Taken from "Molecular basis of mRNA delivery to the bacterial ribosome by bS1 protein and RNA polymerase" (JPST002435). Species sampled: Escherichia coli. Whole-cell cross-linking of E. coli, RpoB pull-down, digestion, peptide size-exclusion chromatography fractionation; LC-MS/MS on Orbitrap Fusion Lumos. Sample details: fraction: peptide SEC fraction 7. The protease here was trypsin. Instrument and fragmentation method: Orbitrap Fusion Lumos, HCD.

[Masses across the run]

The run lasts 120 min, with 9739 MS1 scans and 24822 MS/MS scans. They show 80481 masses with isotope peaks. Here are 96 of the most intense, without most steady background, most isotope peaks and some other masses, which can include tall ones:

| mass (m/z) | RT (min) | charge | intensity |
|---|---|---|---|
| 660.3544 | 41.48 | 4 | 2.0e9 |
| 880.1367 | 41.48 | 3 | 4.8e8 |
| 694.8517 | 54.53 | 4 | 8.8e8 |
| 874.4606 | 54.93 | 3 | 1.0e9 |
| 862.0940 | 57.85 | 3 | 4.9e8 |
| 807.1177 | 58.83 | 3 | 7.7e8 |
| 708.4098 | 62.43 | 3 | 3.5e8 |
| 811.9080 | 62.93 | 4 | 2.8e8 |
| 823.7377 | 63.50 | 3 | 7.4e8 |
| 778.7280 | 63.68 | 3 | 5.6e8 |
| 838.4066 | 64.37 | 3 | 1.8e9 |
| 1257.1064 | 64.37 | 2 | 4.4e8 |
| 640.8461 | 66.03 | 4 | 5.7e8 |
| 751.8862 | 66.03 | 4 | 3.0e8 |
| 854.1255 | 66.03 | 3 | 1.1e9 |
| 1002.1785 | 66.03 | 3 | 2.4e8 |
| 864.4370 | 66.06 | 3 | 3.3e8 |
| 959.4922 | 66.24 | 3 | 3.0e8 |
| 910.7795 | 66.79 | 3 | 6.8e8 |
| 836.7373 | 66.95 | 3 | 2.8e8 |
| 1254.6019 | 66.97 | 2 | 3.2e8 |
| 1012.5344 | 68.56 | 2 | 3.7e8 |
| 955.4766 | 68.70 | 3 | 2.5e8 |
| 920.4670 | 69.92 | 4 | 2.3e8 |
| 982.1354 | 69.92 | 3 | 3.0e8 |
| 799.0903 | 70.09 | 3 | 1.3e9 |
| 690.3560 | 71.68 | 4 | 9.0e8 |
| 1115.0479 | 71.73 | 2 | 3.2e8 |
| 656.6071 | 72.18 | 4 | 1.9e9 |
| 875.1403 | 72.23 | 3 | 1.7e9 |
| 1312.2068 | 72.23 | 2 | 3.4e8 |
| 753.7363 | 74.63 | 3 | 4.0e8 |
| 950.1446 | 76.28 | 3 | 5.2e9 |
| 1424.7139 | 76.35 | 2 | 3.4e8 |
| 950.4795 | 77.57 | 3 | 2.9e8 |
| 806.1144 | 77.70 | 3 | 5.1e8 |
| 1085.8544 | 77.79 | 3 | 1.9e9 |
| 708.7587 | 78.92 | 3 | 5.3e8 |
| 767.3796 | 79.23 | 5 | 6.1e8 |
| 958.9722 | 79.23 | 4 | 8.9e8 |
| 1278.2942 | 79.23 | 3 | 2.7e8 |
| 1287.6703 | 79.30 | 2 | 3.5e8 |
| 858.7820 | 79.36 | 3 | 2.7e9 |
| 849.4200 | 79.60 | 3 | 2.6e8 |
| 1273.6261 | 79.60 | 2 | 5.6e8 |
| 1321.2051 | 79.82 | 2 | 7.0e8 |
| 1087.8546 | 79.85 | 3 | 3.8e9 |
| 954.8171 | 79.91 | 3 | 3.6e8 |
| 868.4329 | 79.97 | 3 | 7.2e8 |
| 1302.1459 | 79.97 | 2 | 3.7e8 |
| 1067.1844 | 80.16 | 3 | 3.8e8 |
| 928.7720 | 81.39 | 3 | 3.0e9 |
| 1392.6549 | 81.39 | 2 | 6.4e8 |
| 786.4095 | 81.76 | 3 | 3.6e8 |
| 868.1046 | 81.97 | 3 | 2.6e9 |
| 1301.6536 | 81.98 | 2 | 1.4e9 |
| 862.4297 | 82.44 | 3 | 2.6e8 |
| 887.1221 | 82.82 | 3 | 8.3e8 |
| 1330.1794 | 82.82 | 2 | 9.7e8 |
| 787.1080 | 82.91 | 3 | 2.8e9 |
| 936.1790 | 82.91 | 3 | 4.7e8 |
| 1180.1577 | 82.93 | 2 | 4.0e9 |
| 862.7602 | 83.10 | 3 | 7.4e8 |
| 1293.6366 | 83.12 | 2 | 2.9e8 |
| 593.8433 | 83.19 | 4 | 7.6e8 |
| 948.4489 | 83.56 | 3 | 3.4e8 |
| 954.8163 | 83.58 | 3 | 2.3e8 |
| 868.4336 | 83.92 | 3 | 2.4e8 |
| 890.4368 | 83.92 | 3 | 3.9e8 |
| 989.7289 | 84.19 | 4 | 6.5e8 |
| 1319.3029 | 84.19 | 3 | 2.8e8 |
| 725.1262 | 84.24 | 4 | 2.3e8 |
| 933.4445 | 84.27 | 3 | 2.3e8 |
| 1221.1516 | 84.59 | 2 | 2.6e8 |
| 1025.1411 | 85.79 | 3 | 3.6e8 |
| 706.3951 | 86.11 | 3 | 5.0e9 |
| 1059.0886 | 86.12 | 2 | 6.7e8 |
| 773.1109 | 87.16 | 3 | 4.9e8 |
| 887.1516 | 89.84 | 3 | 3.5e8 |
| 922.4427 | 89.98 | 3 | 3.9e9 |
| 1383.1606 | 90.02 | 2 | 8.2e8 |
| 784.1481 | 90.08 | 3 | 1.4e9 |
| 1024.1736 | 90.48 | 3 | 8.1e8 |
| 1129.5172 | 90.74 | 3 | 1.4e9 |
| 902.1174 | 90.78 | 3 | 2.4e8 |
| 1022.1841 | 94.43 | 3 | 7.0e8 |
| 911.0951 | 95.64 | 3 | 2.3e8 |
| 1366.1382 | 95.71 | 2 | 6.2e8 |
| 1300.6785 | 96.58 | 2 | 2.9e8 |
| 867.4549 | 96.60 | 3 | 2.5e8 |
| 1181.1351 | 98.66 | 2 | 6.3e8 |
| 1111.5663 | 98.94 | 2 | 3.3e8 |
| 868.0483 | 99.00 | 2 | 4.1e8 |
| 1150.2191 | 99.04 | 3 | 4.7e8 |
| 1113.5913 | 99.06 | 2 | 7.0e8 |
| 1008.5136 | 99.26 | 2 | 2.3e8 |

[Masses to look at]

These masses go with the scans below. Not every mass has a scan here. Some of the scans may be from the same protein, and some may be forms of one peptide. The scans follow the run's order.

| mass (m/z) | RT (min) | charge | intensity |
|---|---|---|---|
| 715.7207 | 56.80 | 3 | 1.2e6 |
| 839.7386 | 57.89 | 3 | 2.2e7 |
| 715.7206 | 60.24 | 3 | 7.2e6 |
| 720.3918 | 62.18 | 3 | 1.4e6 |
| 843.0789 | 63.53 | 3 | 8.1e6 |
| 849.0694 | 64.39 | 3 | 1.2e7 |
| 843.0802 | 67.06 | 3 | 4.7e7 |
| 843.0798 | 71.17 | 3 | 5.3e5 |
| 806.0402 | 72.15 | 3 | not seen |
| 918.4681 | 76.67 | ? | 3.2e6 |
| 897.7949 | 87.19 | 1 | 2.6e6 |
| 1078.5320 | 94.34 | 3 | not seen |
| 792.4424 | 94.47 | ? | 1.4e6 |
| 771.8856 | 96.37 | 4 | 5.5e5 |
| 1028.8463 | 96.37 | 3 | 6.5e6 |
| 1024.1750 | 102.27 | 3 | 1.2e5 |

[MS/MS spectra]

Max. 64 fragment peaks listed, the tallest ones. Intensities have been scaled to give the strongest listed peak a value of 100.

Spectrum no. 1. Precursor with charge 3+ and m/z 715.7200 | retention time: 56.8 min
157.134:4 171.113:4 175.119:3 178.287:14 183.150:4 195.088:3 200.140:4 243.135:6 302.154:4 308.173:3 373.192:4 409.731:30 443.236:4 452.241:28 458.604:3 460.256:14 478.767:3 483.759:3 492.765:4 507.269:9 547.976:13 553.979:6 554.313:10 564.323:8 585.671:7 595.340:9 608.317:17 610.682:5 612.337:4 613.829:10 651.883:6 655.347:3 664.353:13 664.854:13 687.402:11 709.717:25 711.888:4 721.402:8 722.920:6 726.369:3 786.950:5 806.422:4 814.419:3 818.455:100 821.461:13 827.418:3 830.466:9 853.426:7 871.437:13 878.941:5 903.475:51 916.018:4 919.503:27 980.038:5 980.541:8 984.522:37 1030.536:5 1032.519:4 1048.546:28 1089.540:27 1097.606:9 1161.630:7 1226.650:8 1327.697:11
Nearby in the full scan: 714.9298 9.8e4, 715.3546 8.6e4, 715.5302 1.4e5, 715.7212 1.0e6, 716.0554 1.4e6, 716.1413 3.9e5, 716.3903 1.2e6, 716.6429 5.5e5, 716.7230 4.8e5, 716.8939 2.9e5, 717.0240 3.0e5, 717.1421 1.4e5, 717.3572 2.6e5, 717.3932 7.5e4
Fragment annotation: nothing assigned
Proposed sequence: unassigned

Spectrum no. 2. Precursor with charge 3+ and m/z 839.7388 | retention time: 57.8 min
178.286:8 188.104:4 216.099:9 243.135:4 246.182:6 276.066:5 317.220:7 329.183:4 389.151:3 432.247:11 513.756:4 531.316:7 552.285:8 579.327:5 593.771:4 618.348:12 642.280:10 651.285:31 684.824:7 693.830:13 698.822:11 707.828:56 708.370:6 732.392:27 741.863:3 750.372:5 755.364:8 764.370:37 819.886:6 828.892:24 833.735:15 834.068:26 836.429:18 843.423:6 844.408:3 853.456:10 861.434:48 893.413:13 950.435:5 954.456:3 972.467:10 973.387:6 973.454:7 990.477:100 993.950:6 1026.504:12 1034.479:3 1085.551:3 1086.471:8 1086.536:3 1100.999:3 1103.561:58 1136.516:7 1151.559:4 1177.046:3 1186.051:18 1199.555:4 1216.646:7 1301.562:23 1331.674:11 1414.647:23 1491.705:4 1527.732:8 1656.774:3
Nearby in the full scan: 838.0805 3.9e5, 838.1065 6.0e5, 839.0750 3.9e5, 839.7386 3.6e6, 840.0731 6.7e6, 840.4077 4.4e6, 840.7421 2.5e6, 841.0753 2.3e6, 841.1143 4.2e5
Fragment annotation: y9 (990.477), y10 (1103.561), b11 2+ (707.828), y8 (861.434), b12 2+ (764.370), b10 2+ (651.285), y7 (732.392), precursor-NH3 3+ (834.068), b13 2+ (828.892), b11 (1414.647), b10 (1301.562), b7 (836.429), b20 2+ (1186.051), precursor-H2O 3+ (833.735), b14 2+ (893.413), b8 (1026.504), y6 (618.348), b11-H2O 2+ (698.822), y4 (432.247), y12 (1331.674), b10-H2O 2+ (642.280), y9-H2O (972.467), b2 (216.099), b12-H2O 2+ (755.364), b12 (1527.732), y10 2+ (552.285), y11 (1216.646), b19 2+ (1136.516), y3 (317.220), y5 (531.316), y9-NH3 (973.454), y2 (246.182), y8-H2O (843.423), b16 2+ (993.950), b6 (708.370), b13-H2O 2+ (819.886), C[Carbamidomethyl]D internal (276.066), b15 2+ (950.435), b5 (579.327), b9 2+ (593.771), a2 (188.104), b3 (329.183), b8 2+ (513.756), y19 2+ (1151.559), LE internal (243.135), y13 (1491.705), b20-H2O 2+ (1177.046), b17-H2O 2+ (1034.479), b18 2+ (1100.999), y10-H2O (1085.551), y8-NH3 (844.408), C[Carbamidomethyl]DL internal (389.151), b13 (1656.774), y10-NH3 (1086.536)
Proposed sequence: NTLLHEQW[Trp->Kynurenin]C[Carbamidomethyl]DLLEENSVDAVK
Conf.: 0.90
Protein: DNA-directed RNA polymerase subunit beta' (rpoC, P0A8T8)

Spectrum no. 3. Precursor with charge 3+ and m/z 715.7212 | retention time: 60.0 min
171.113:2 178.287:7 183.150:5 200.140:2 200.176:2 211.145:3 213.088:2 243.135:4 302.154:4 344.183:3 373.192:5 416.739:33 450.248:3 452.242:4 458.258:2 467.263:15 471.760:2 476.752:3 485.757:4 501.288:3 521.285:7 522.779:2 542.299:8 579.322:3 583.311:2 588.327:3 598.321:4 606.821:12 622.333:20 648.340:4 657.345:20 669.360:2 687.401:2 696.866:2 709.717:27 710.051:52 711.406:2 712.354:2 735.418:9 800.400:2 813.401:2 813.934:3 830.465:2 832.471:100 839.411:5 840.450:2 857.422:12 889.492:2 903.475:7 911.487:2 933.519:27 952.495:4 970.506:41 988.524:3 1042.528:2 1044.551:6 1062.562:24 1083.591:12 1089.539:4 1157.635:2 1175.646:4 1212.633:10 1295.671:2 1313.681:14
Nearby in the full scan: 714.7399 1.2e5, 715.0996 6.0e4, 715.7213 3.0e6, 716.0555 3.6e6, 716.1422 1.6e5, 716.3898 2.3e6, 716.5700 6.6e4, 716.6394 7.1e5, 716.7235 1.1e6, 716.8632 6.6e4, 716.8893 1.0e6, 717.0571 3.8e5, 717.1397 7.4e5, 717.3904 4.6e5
Fragment annotation: y7 (832.471), precursor-NH3 3+ (710.051), b10 (970.506), y7 2+ (416.739), y8 (933.519), precursor-H2O 3+ (709.717), y9 (1062.562), y5 (622.333), b13 2+ (657.345), y8 2+ (467.263), b13 (1313.681), b12 2+ (606.821), b9 (857.422), b11 (1083.591), b12 (1212.633), y6 (735.418), b11 2+ (542.299), y4 (521.285), b9-H2O (839.411), b4 (373.192), PI-CO internal (183.150), b10-H2O (952.495), b10 2+ (485.757), b13-H2O 2+ (648.340), IE internal (243.135), y10 (1175.646), b3 (302.154), y15-H2O 2+ (813.934), IET internal (344.183), PI internal (211.145), y10-H2O 2+ (579.322), y3 (450.248), b5 (501.288), b10-H2O 2+ (476.752), y10 2+ (588.327), AK internal (200.140), PDGSII internal (583.311), b13-H2O (1295.671), y10-H2O (1157.635), PD internal (213.088), b2 (171.113), y8-H2O 2+ (458.258), y9-H2O 2+ (522.779), b14-H2O 2+ (696.866)
Proposed sequence: GLMAKPDGSIIETPITANFR[Methyl]
Conf.: 0.85
Protein: DNA-directed RNA polymerase subunit beta' (rpoC, P0A8T8)

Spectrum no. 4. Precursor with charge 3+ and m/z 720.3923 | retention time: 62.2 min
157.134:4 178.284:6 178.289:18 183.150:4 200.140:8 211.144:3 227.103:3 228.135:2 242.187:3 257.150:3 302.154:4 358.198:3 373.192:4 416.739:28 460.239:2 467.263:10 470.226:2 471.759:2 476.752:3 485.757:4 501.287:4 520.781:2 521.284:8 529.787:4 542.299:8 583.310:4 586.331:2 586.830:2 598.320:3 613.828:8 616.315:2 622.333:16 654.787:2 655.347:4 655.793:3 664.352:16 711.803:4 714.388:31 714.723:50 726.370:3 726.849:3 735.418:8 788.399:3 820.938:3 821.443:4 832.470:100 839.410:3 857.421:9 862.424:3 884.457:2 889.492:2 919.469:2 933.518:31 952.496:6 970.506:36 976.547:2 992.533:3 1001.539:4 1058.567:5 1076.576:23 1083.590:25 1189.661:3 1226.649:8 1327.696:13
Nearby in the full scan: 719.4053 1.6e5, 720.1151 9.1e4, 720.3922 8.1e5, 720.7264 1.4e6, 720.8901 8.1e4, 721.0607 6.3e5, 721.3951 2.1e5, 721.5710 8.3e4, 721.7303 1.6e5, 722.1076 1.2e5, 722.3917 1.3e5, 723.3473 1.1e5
Relative to scan 3, the neutral mass is about 14.01 Da heavier. Recurring here: scan 3's b11 2+, y4, y5, y6, y7, y7 2+, y8 and y8 2+. Shifted by that mass, divided by the ion's charge: that scan's b12 to 1226.649, b12 2+ to 613.828, b13 to 1327.696, b13 2+ to 664.352, y9 to 1076.576.
Fragment annotation: y7 (832.470), precursor-NH3 3+ (714.723), b10 (970.506), precursor-H2O 3+ (714.388), y8 (933.518), y7 2+ (416.739), b11 (1083.590), y9 (1076.576), b13 2+ (664.352), y5 (622.333), b13 (1327.696), y8 2+ (467.263), b9 (857.421), y4 (521.284), b12 2+ (613.828), b11 2+ (542.299), y6 (735.418), b12 (1226.649), AK internal (200.140), b10-H2O (952.496), y9-H2O (1058.567), b4 (373.192), y15-H2O 2+ iso1 (821.443), PI-CO internal (183.150), PDGSII internal (583.310), b10 2+ (485.757), y9-H2O 2+ (529.787), b13-H2O 2+ (655.347), b3 (302.154), b5 (501.287), IE[Methyl] internal (257.150), PI internal (211.144), b9-H2O (839.410), b10-H2O 2+ (476.752), y10 (1189.661), y15-H2O 2+ (820.938), IE[Methyl]T internal (358.198), PDGSI internal (470.226), y10-H2O 2+ iso1 (586.830), y10-H2O 2+ (586.331)
Proposed sequence: GLMAKPDGSIIE[Methyl]TPITANFR[Methyl]
Conf.: 0.90
Protein: DNA-directed RNA polymerase subunit beta' (rpoC, P0A8T8)

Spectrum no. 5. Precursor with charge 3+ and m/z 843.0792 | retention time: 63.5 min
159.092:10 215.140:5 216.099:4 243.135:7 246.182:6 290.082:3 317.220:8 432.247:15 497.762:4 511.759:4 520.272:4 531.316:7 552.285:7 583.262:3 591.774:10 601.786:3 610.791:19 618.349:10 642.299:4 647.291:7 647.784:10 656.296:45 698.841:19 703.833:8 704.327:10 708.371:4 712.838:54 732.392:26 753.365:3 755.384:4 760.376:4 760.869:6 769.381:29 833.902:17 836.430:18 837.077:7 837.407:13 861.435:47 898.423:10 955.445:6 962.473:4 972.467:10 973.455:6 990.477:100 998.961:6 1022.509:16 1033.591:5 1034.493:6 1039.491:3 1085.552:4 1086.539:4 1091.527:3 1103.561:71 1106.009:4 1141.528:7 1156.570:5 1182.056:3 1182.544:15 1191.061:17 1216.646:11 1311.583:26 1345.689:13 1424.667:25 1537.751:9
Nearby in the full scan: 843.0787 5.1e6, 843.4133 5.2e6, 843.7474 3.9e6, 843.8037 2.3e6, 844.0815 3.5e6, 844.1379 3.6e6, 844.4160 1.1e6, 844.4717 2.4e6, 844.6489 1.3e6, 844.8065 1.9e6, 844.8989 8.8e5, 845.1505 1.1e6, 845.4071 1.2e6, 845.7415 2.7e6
Fragment annotation: nothing assigned
Proposed sequence: no reliable match

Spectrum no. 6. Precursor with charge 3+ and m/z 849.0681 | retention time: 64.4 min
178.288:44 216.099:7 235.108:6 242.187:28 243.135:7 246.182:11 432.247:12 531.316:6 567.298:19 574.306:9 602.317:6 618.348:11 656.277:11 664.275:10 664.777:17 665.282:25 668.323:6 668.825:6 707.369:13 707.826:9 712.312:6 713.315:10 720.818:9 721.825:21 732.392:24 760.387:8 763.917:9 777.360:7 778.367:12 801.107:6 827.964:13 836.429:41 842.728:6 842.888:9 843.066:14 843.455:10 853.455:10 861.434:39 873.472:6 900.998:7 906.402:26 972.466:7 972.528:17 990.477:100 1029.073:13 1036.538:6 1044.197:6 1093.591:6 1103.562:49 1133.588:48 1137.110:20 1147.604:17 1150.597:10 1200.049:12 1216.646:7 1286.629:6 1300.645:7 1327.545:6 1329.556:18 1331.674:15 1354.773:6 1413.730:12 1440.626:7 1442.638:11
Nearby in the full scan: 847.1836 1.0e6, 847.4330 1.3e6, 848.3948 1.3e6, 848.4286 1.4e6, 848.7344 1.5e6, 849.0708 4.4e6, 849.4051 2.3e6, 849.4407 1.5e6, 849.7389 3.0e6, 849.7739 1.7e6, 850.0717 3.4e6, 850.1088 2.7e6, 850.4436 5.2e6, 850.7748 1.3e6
Against scan 2, this peptide measures about 27.99 Da heavier. Recurring here: that scan's y5, y6, y7, y8, y9, y10, y11 and y12. Shifted by that mass, divided by the ion's charge: scan 2's b10 to 1329.556, b10 2+ to 665.282, b11 to 1442.638, b11 2+ to 721.825, b12 2+ to 778.367.
Fragment annotation: y9 (990.477), y10 (1103.562), b7 (836.429), y8 (861.434), b10 2+ (665.282), y7 (732.392), b11 2+ (721.825), b10 (1329.556), y12 (1331.674), precursor-H2O 3+ (843.066), b12 2+ (778.367), y4 (432.247), b20 2+ (1200.049), y2 (246.182), b11 (1442.638), b10-H2O 2+ (656.277), y6 (618.348), b11-NH3 2+ (713.315), b13 2+ (842.888), y9-H2O (972.466), y11 (1216.646), b2 (216.099), LE internal (243.135), y5 (531.316)
Proposed sequence: NTLLHEQW[Dioxidation]C[Carbamidomethyl]DLLEENSVDAVK
Conf.: 0.90
Protein: DNA-directed RNA polymerase subunit beta' (rpoC, P0A8T8)

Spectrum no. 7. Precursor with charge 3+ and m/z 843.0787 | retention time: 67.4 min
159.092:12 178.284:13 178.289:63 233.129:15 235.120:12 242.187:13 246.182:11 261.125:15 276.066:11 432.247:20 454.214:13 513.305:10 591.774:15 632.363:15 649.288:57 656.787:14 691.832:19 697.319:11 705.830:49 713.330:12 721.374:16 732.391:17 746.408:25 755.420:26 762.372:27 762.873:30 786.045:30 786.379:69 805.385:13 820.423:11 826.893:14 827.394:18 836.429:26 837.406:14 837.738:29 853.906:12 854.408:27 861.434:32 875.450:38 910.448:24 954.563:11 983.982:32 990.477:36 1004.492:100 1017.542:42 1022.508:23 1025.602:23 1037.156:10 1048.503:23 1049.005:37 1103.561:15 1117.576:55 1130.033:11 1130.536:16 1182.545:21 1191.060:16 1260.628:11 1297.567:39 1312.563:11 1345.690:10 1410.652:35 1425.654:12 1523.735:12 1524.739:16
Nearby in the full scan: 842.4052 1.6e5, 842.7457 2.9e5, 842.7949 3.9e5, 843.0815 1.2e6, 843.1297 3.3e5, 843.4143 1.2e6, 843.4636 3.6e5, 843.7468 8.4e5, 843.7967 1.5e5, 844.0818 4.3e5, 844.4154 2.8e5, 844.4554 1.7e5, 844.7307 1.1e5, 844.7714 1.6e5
Fragment annotation: nothing assigned
Proposed sequence: none found

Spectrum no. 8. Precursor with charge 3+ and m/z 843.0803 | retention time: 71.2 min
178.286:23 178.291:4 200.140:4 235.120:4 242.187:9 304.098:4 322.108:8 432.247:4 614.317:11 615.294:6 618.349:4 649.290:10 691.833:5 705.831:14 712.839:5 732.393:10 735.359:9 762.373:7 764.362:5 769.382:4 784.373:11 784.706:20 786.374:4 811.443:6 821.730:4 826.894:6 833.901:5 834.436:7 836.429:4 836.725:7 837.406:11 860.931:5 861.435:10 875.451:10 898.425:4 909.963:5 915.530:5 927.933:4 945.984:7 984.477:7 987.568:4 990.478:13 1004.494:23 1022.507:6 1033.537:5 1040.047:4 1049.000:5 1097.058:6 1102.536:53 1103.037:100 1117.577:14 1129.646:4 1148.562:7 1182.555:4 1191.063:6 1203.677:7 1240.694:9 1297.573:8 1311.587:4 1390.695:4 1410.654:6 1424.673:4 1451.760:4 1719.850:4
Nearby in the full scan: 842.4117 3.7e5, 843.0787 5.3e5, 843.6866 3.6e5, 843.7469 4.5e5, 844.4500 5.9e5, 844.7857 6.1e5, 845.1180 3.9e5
Fragment annotation: y9 (1004.494), y10 (1117.577), b11 2+ (705.831), precursor-NH3 3+ (837.406), b10 2+ (649.290), y7 (732.393), y8 (875.451), b10 (1297.573), b12 2+ (762.373), b11 (1410.654), b8 (1022.507), b13 2+ (826.894), b20 2+ (1191.063), y6 (618.349), y4 (432.247), b7 (836.429), b14 2+ (898.425)
Proposed sequence: NTLLHEQWC[Carbamidomethyl]DLLEE[Methyl]NSVDAVK
Conf.: 0.45
Competing matches: NTLLHEQWC[Carbamidomethyl]DLLE[Methyl]ENSVDAVK (0.45)
The peaks do not settle the modification site.
Protein: DNA-directed RNA polymerase subunit beta' (rpoC, P0A8T8)

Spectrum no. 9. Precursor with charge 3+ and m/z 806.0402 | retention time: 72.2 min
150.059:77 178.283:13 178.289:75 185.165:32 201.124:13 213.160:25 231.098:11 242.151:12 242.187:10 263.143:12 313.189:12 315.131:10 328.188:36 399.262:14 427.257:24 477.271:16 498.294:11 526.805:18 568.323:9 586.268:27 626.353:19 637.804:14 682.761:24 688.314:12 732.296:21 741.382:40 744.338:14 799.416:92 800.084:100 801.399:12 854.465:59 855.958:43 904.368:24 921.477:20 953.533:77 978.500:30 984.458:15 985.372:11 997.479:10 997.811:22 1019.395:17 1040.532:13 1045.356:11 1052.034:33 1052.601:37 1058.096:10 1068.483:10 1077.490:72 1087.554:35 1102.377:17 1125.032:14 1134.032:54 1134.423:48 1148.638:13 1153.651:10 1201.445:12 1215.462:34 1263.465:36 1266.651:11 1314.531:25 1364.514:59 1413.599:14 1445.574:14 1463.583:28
Fragment annotation: y1 (150.059), b9 (953.533), b20 2+ (1077.490), y12 (1364.514), b8 (854.465), b21 2+ (1134.032), y10 (1134.423), b7 (741.382), b10 (1052.601), y11 (1263.465), b3 (328.188), a2 (185.165), y13 (1463.583), y5 (586.268), b2 (213.160), y12 2+ (682.761), b4 (427.257), y8 (904.368), y13 2+ (732.296), b6 (626.353), y9 (1019.395), b18 2+ (984.458), y7 (744.338), y13-H2O (1445.574), b21-H2O 2+ (1125.032), a4 (399.262), VT internal (201.124), y2 (263.143), b5 (498.294), TE internal (231.098), AQD internal (315.131), b11 (1153.651), b20-H2O 2+ (1068.483)
Proposed sequence: LVDVAQDLVVTEDDC[Carbamidomethyl]GTHEGIM
Conf.: 0.99
Protein: DNA-directed RNA polymerase subunit beta' (rpoC, P0A8T8)

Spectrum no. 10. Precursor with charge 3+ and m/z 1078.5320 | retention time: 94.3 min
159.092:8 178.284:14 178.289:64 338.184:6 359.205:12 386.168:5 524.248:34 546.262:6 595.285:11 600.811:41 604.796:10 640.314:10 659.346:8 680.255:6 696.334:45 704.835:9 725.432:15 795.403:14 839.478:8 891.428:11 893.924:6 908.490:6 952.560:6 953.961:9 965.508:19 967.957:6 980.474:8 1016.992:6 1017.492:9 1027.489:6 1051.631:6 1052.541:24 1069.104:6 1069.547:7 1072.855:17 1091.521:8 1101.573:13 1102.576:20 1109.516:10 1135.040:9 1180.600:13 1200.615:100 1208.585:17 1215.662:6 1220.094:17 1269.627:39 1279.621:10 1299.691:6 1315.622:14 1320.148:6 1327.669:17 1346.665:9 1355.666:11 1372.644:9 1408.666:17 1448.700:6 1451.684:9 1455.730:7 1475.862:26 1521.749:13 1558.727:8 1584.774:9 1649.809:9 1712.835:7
Fragment annotation: y6 (696.334), b23 2+ (1269.627), y4 (524.248), y10 (1052.541), y9 (965.508), b11 (1208.585), b13 (1408.666), precursor-NH3 3+ (1072.855), b22 2+ (1220.094), y12 (1327.669), y7 (795.403), b14 (1521.749), y11 (1180.600), y5 (595.285), b8-H2O (891.428), b25 2+ (1355.666), b10 (1109.516), b12 (1279.621), b11 2+ (604.796), b12 2+ (640.314), b20 2+ (1135.040), b25-H2O 2+ (1346.665), b13 2+ (704.835), b15 (1649.809), y14 (1584.774), b17 2+ (953.961), b9 (980.474), b19 2+ (1091.521), y15 (1712.835), y13 (1455.730), b24 2+ (1320.148), b27 2+ (1448.700), y2 (338.184), b18 2+ (1027.489), y8 (908.490), QEQ internal (386.168)
Proposed sequence: HEIISEAEAEVAEIQEQFQSGLVTAGERY
Conf.: 0.99
Protein: DNA-directed RNA polymerase subunit beta' (rpoC, P0A8T8)

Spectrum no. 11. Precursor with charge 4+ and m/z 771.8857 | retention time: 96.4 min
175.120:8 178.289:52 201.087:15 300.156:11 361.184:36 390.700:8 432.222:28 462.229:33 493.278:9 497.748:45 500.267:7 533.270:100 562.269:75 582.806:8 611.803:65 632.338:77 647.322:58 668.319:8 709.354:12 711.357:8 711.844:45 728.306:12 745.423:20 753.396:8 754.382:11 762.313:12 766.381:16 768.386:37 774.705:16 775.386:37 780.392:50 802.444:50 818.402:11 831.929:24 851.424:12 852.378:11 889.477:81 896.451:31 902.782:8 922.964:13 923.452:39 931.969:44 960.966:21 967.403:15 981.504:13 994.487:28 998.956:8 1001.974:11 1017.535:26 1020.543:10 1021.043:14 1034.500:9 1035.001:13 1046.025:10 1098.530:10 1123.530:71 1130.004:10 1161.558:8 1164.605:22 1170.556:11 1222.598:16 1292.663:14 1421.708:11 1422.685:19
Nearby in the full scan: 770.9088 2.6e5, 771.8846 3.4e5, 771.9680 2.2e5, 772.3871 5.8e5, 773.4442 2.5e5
Fragment annotation: y5 (533.270), y9 (889.477), y6 (632.338), b10 2+ (562.269), b10 (1123.530), b11 2+ (611.803), b12 2+ (647.322), y8 (802.444), b7 (780.392), b9 2+ (497.748), b13 2+ (711.844), y17 2+ (931.969), b8 (923.452), y14 2+ (775.386), b14 2+ (768.386), y3 (361.184), b8 2+ (462.229), y16 2+ (896.451), y4 (432.222), b9 (994.487), y10 (1017.535), y15 2+ (831.929), y11 (1164.605), b17 2+ (960.966), y7 (745.423), b13 (1422.685), y14-H2O 2+ (766.381), b11 (1222.598), EA internal (201.087), y12 (1292.663), y17-H2O 2+ (922.964), b18 2+ iso1 (1035.001), y18 2+ (981.504), b6 (709.354), AEV internal (300.156), b21 2+ (1170.556), y13 (1421.708), y19 2+ (1046.025), b19 2+ (1098.530), b18 2+ (1034.500), b4 (493.278), y11 2+ (582.806), b7 2+ (390.700), y13 2+ (711.357), b21-H2O 2+ (1161.558), y1 (175.120), y10-H2O 2+ (500.267)
Proposed sequence: HEIISEAE[Methyl]AEVAEIQEQFQSGLVTAGER
Conf.: 0.90
Protein: DNA-directed RNA polymerase subunit beta' (rpoC, P0A8T8)

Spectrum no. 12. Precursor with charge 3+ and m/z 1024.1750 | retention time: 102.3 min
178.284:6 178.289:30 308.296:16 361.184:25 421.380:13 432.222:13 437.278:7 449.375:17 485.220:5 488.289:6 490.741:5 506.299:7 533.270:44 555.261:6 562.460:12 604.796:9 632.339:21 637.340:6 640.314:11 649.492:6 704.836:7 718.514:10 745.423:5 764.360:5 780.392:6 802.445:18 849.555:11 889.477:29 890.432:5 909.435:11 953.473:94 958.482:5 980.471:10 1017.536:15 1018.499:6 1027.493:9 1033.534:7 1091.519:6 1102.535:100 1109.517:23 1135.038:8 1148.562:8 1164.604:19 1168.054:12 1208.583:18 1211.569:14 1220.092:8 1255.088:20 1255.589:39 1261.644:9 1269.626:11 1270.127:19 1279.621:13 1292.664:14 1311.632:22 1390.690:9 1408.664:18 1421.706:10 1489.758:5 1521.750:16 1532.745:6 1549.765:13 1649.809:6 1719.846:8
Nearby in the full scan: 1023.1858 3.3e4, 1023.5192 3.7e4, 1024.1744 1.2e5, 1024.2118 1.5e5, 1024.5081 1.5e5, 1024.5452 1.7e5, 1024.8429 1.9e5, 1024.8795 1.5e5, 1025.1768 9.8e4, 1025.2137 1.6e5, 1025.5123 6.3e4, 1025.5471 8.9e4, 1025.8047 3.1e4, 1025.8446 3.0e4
Relative to scan 11, the neutral mass is about 14.01 Da lighter. Recurring here: that scan's y6, y7, y8, y9, y10, y11, y12 and y13. Shifted by that mass, divided by the ion's charge: that scan's b8 to 909.435, b9 to 980.471, b9 2+ to 490.741, b10 to 1109.517, b10 2+ to 555.261.
Fragment annotation: y5 (533.270), y9 (889.477), y3 (361.184), b10 (1109.517), b24-NH3 2+ (1311.632), y6 (632.339), b23 2+ iso1 (1270.127), y11 (1164.604), b11 (1208.583), y8 (802.445), b13 (1408.664), b14 (1521.750), y10 (1017.536), y12 (1292.664), b22-NH3 2+ (1211.569), b12 (1279.621), y4 (432.222), y14 (1549.765), b8 (909.435), b23 2+ (1269.626), b12 2+ (640.314), y13 (1421.706), b9 (980.471), b11 2+ (604.796), b18 2+ (1027.493), b22 2+ (1220.092), b20 2+ (1135.038), b13 2+ (704.836), precursor-NH3 3+ (1018.499), b15 (1649.809), b7 (780.392), y14-NH3 (1532.745), b10 2+ (555.261), b19 2+ (1091.519), y7 (745.423), b9 2+ (490.741)
Proposed sequence: HEIISEAEAEVAEIQEQFQSGLVTAGER
Conf.: 0.99
Protein: DNA-directed RNA polymerase subunit beta' (rpoC, P0A8T8)

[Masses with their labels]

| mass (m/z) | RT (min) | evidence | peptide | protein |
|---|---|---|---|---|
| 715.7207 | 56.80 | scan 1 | no label | - |
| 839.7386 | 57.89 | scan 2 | NTLLHEQW[Trp->Kynurenin]C[Carbamidomethyl]DLLEENSVDAVK | rpoC |
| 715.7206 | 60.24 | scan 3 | GLMAKPDGSIIETPITANFR[Methyl] | rpoC |
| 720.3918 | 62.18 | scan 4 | GLMAKPDGSIIE[Methyl]TPITANFR[Methyl] | rpoC |
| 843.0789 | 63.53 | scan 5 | no label | - |
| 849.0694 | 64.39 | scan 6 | NTLLHEQW[Dioxidation]C[Carbamidomethyl]DLLEENSVDAVK | rpoC |
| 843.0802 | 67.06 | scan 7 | no label | - |
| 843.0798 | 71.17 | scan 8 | NTLLHEQWC[Carbamidomethyl]DLLEE[Methyl]NSVDAVK (site uncertain) | rpoC |
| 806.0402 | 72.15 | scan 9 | LVDVAQDLVVTEDDC[Carbamidomethyl]GTHEGIM | rpoC |
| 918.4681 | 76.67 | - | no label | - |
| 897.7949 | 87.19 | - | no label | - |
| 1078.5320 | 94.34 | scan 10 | HEIISEAEAEVAEIQEQFQSGLVTAGERY | rpoC |
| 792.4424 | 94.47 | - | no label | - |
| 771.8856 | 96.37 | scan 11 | HEIISEAE[Methyl]AEVAEIQEQFQSGLVTAGER | rpoC |
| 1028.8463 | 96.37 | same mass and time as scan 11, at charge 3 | HEIISEAE[Methyl]AEVAEIQEQFQSGLVTAGER | rpoC |
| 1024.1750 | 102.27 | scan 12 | HEIISEAEAEVAEIQEQFQSGLVTAGER | rpoC |

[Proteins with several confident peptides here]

- Scans 2, 3, 4, 6, 8, 9, 10, 11 and 12: 5 peptides of DNA-directed RNA polymerase subunit beta' (rpoC, P0A8T8). These scans cover residues 651-679, 745-764, 800-821 and 861-881 of its 1407 residues.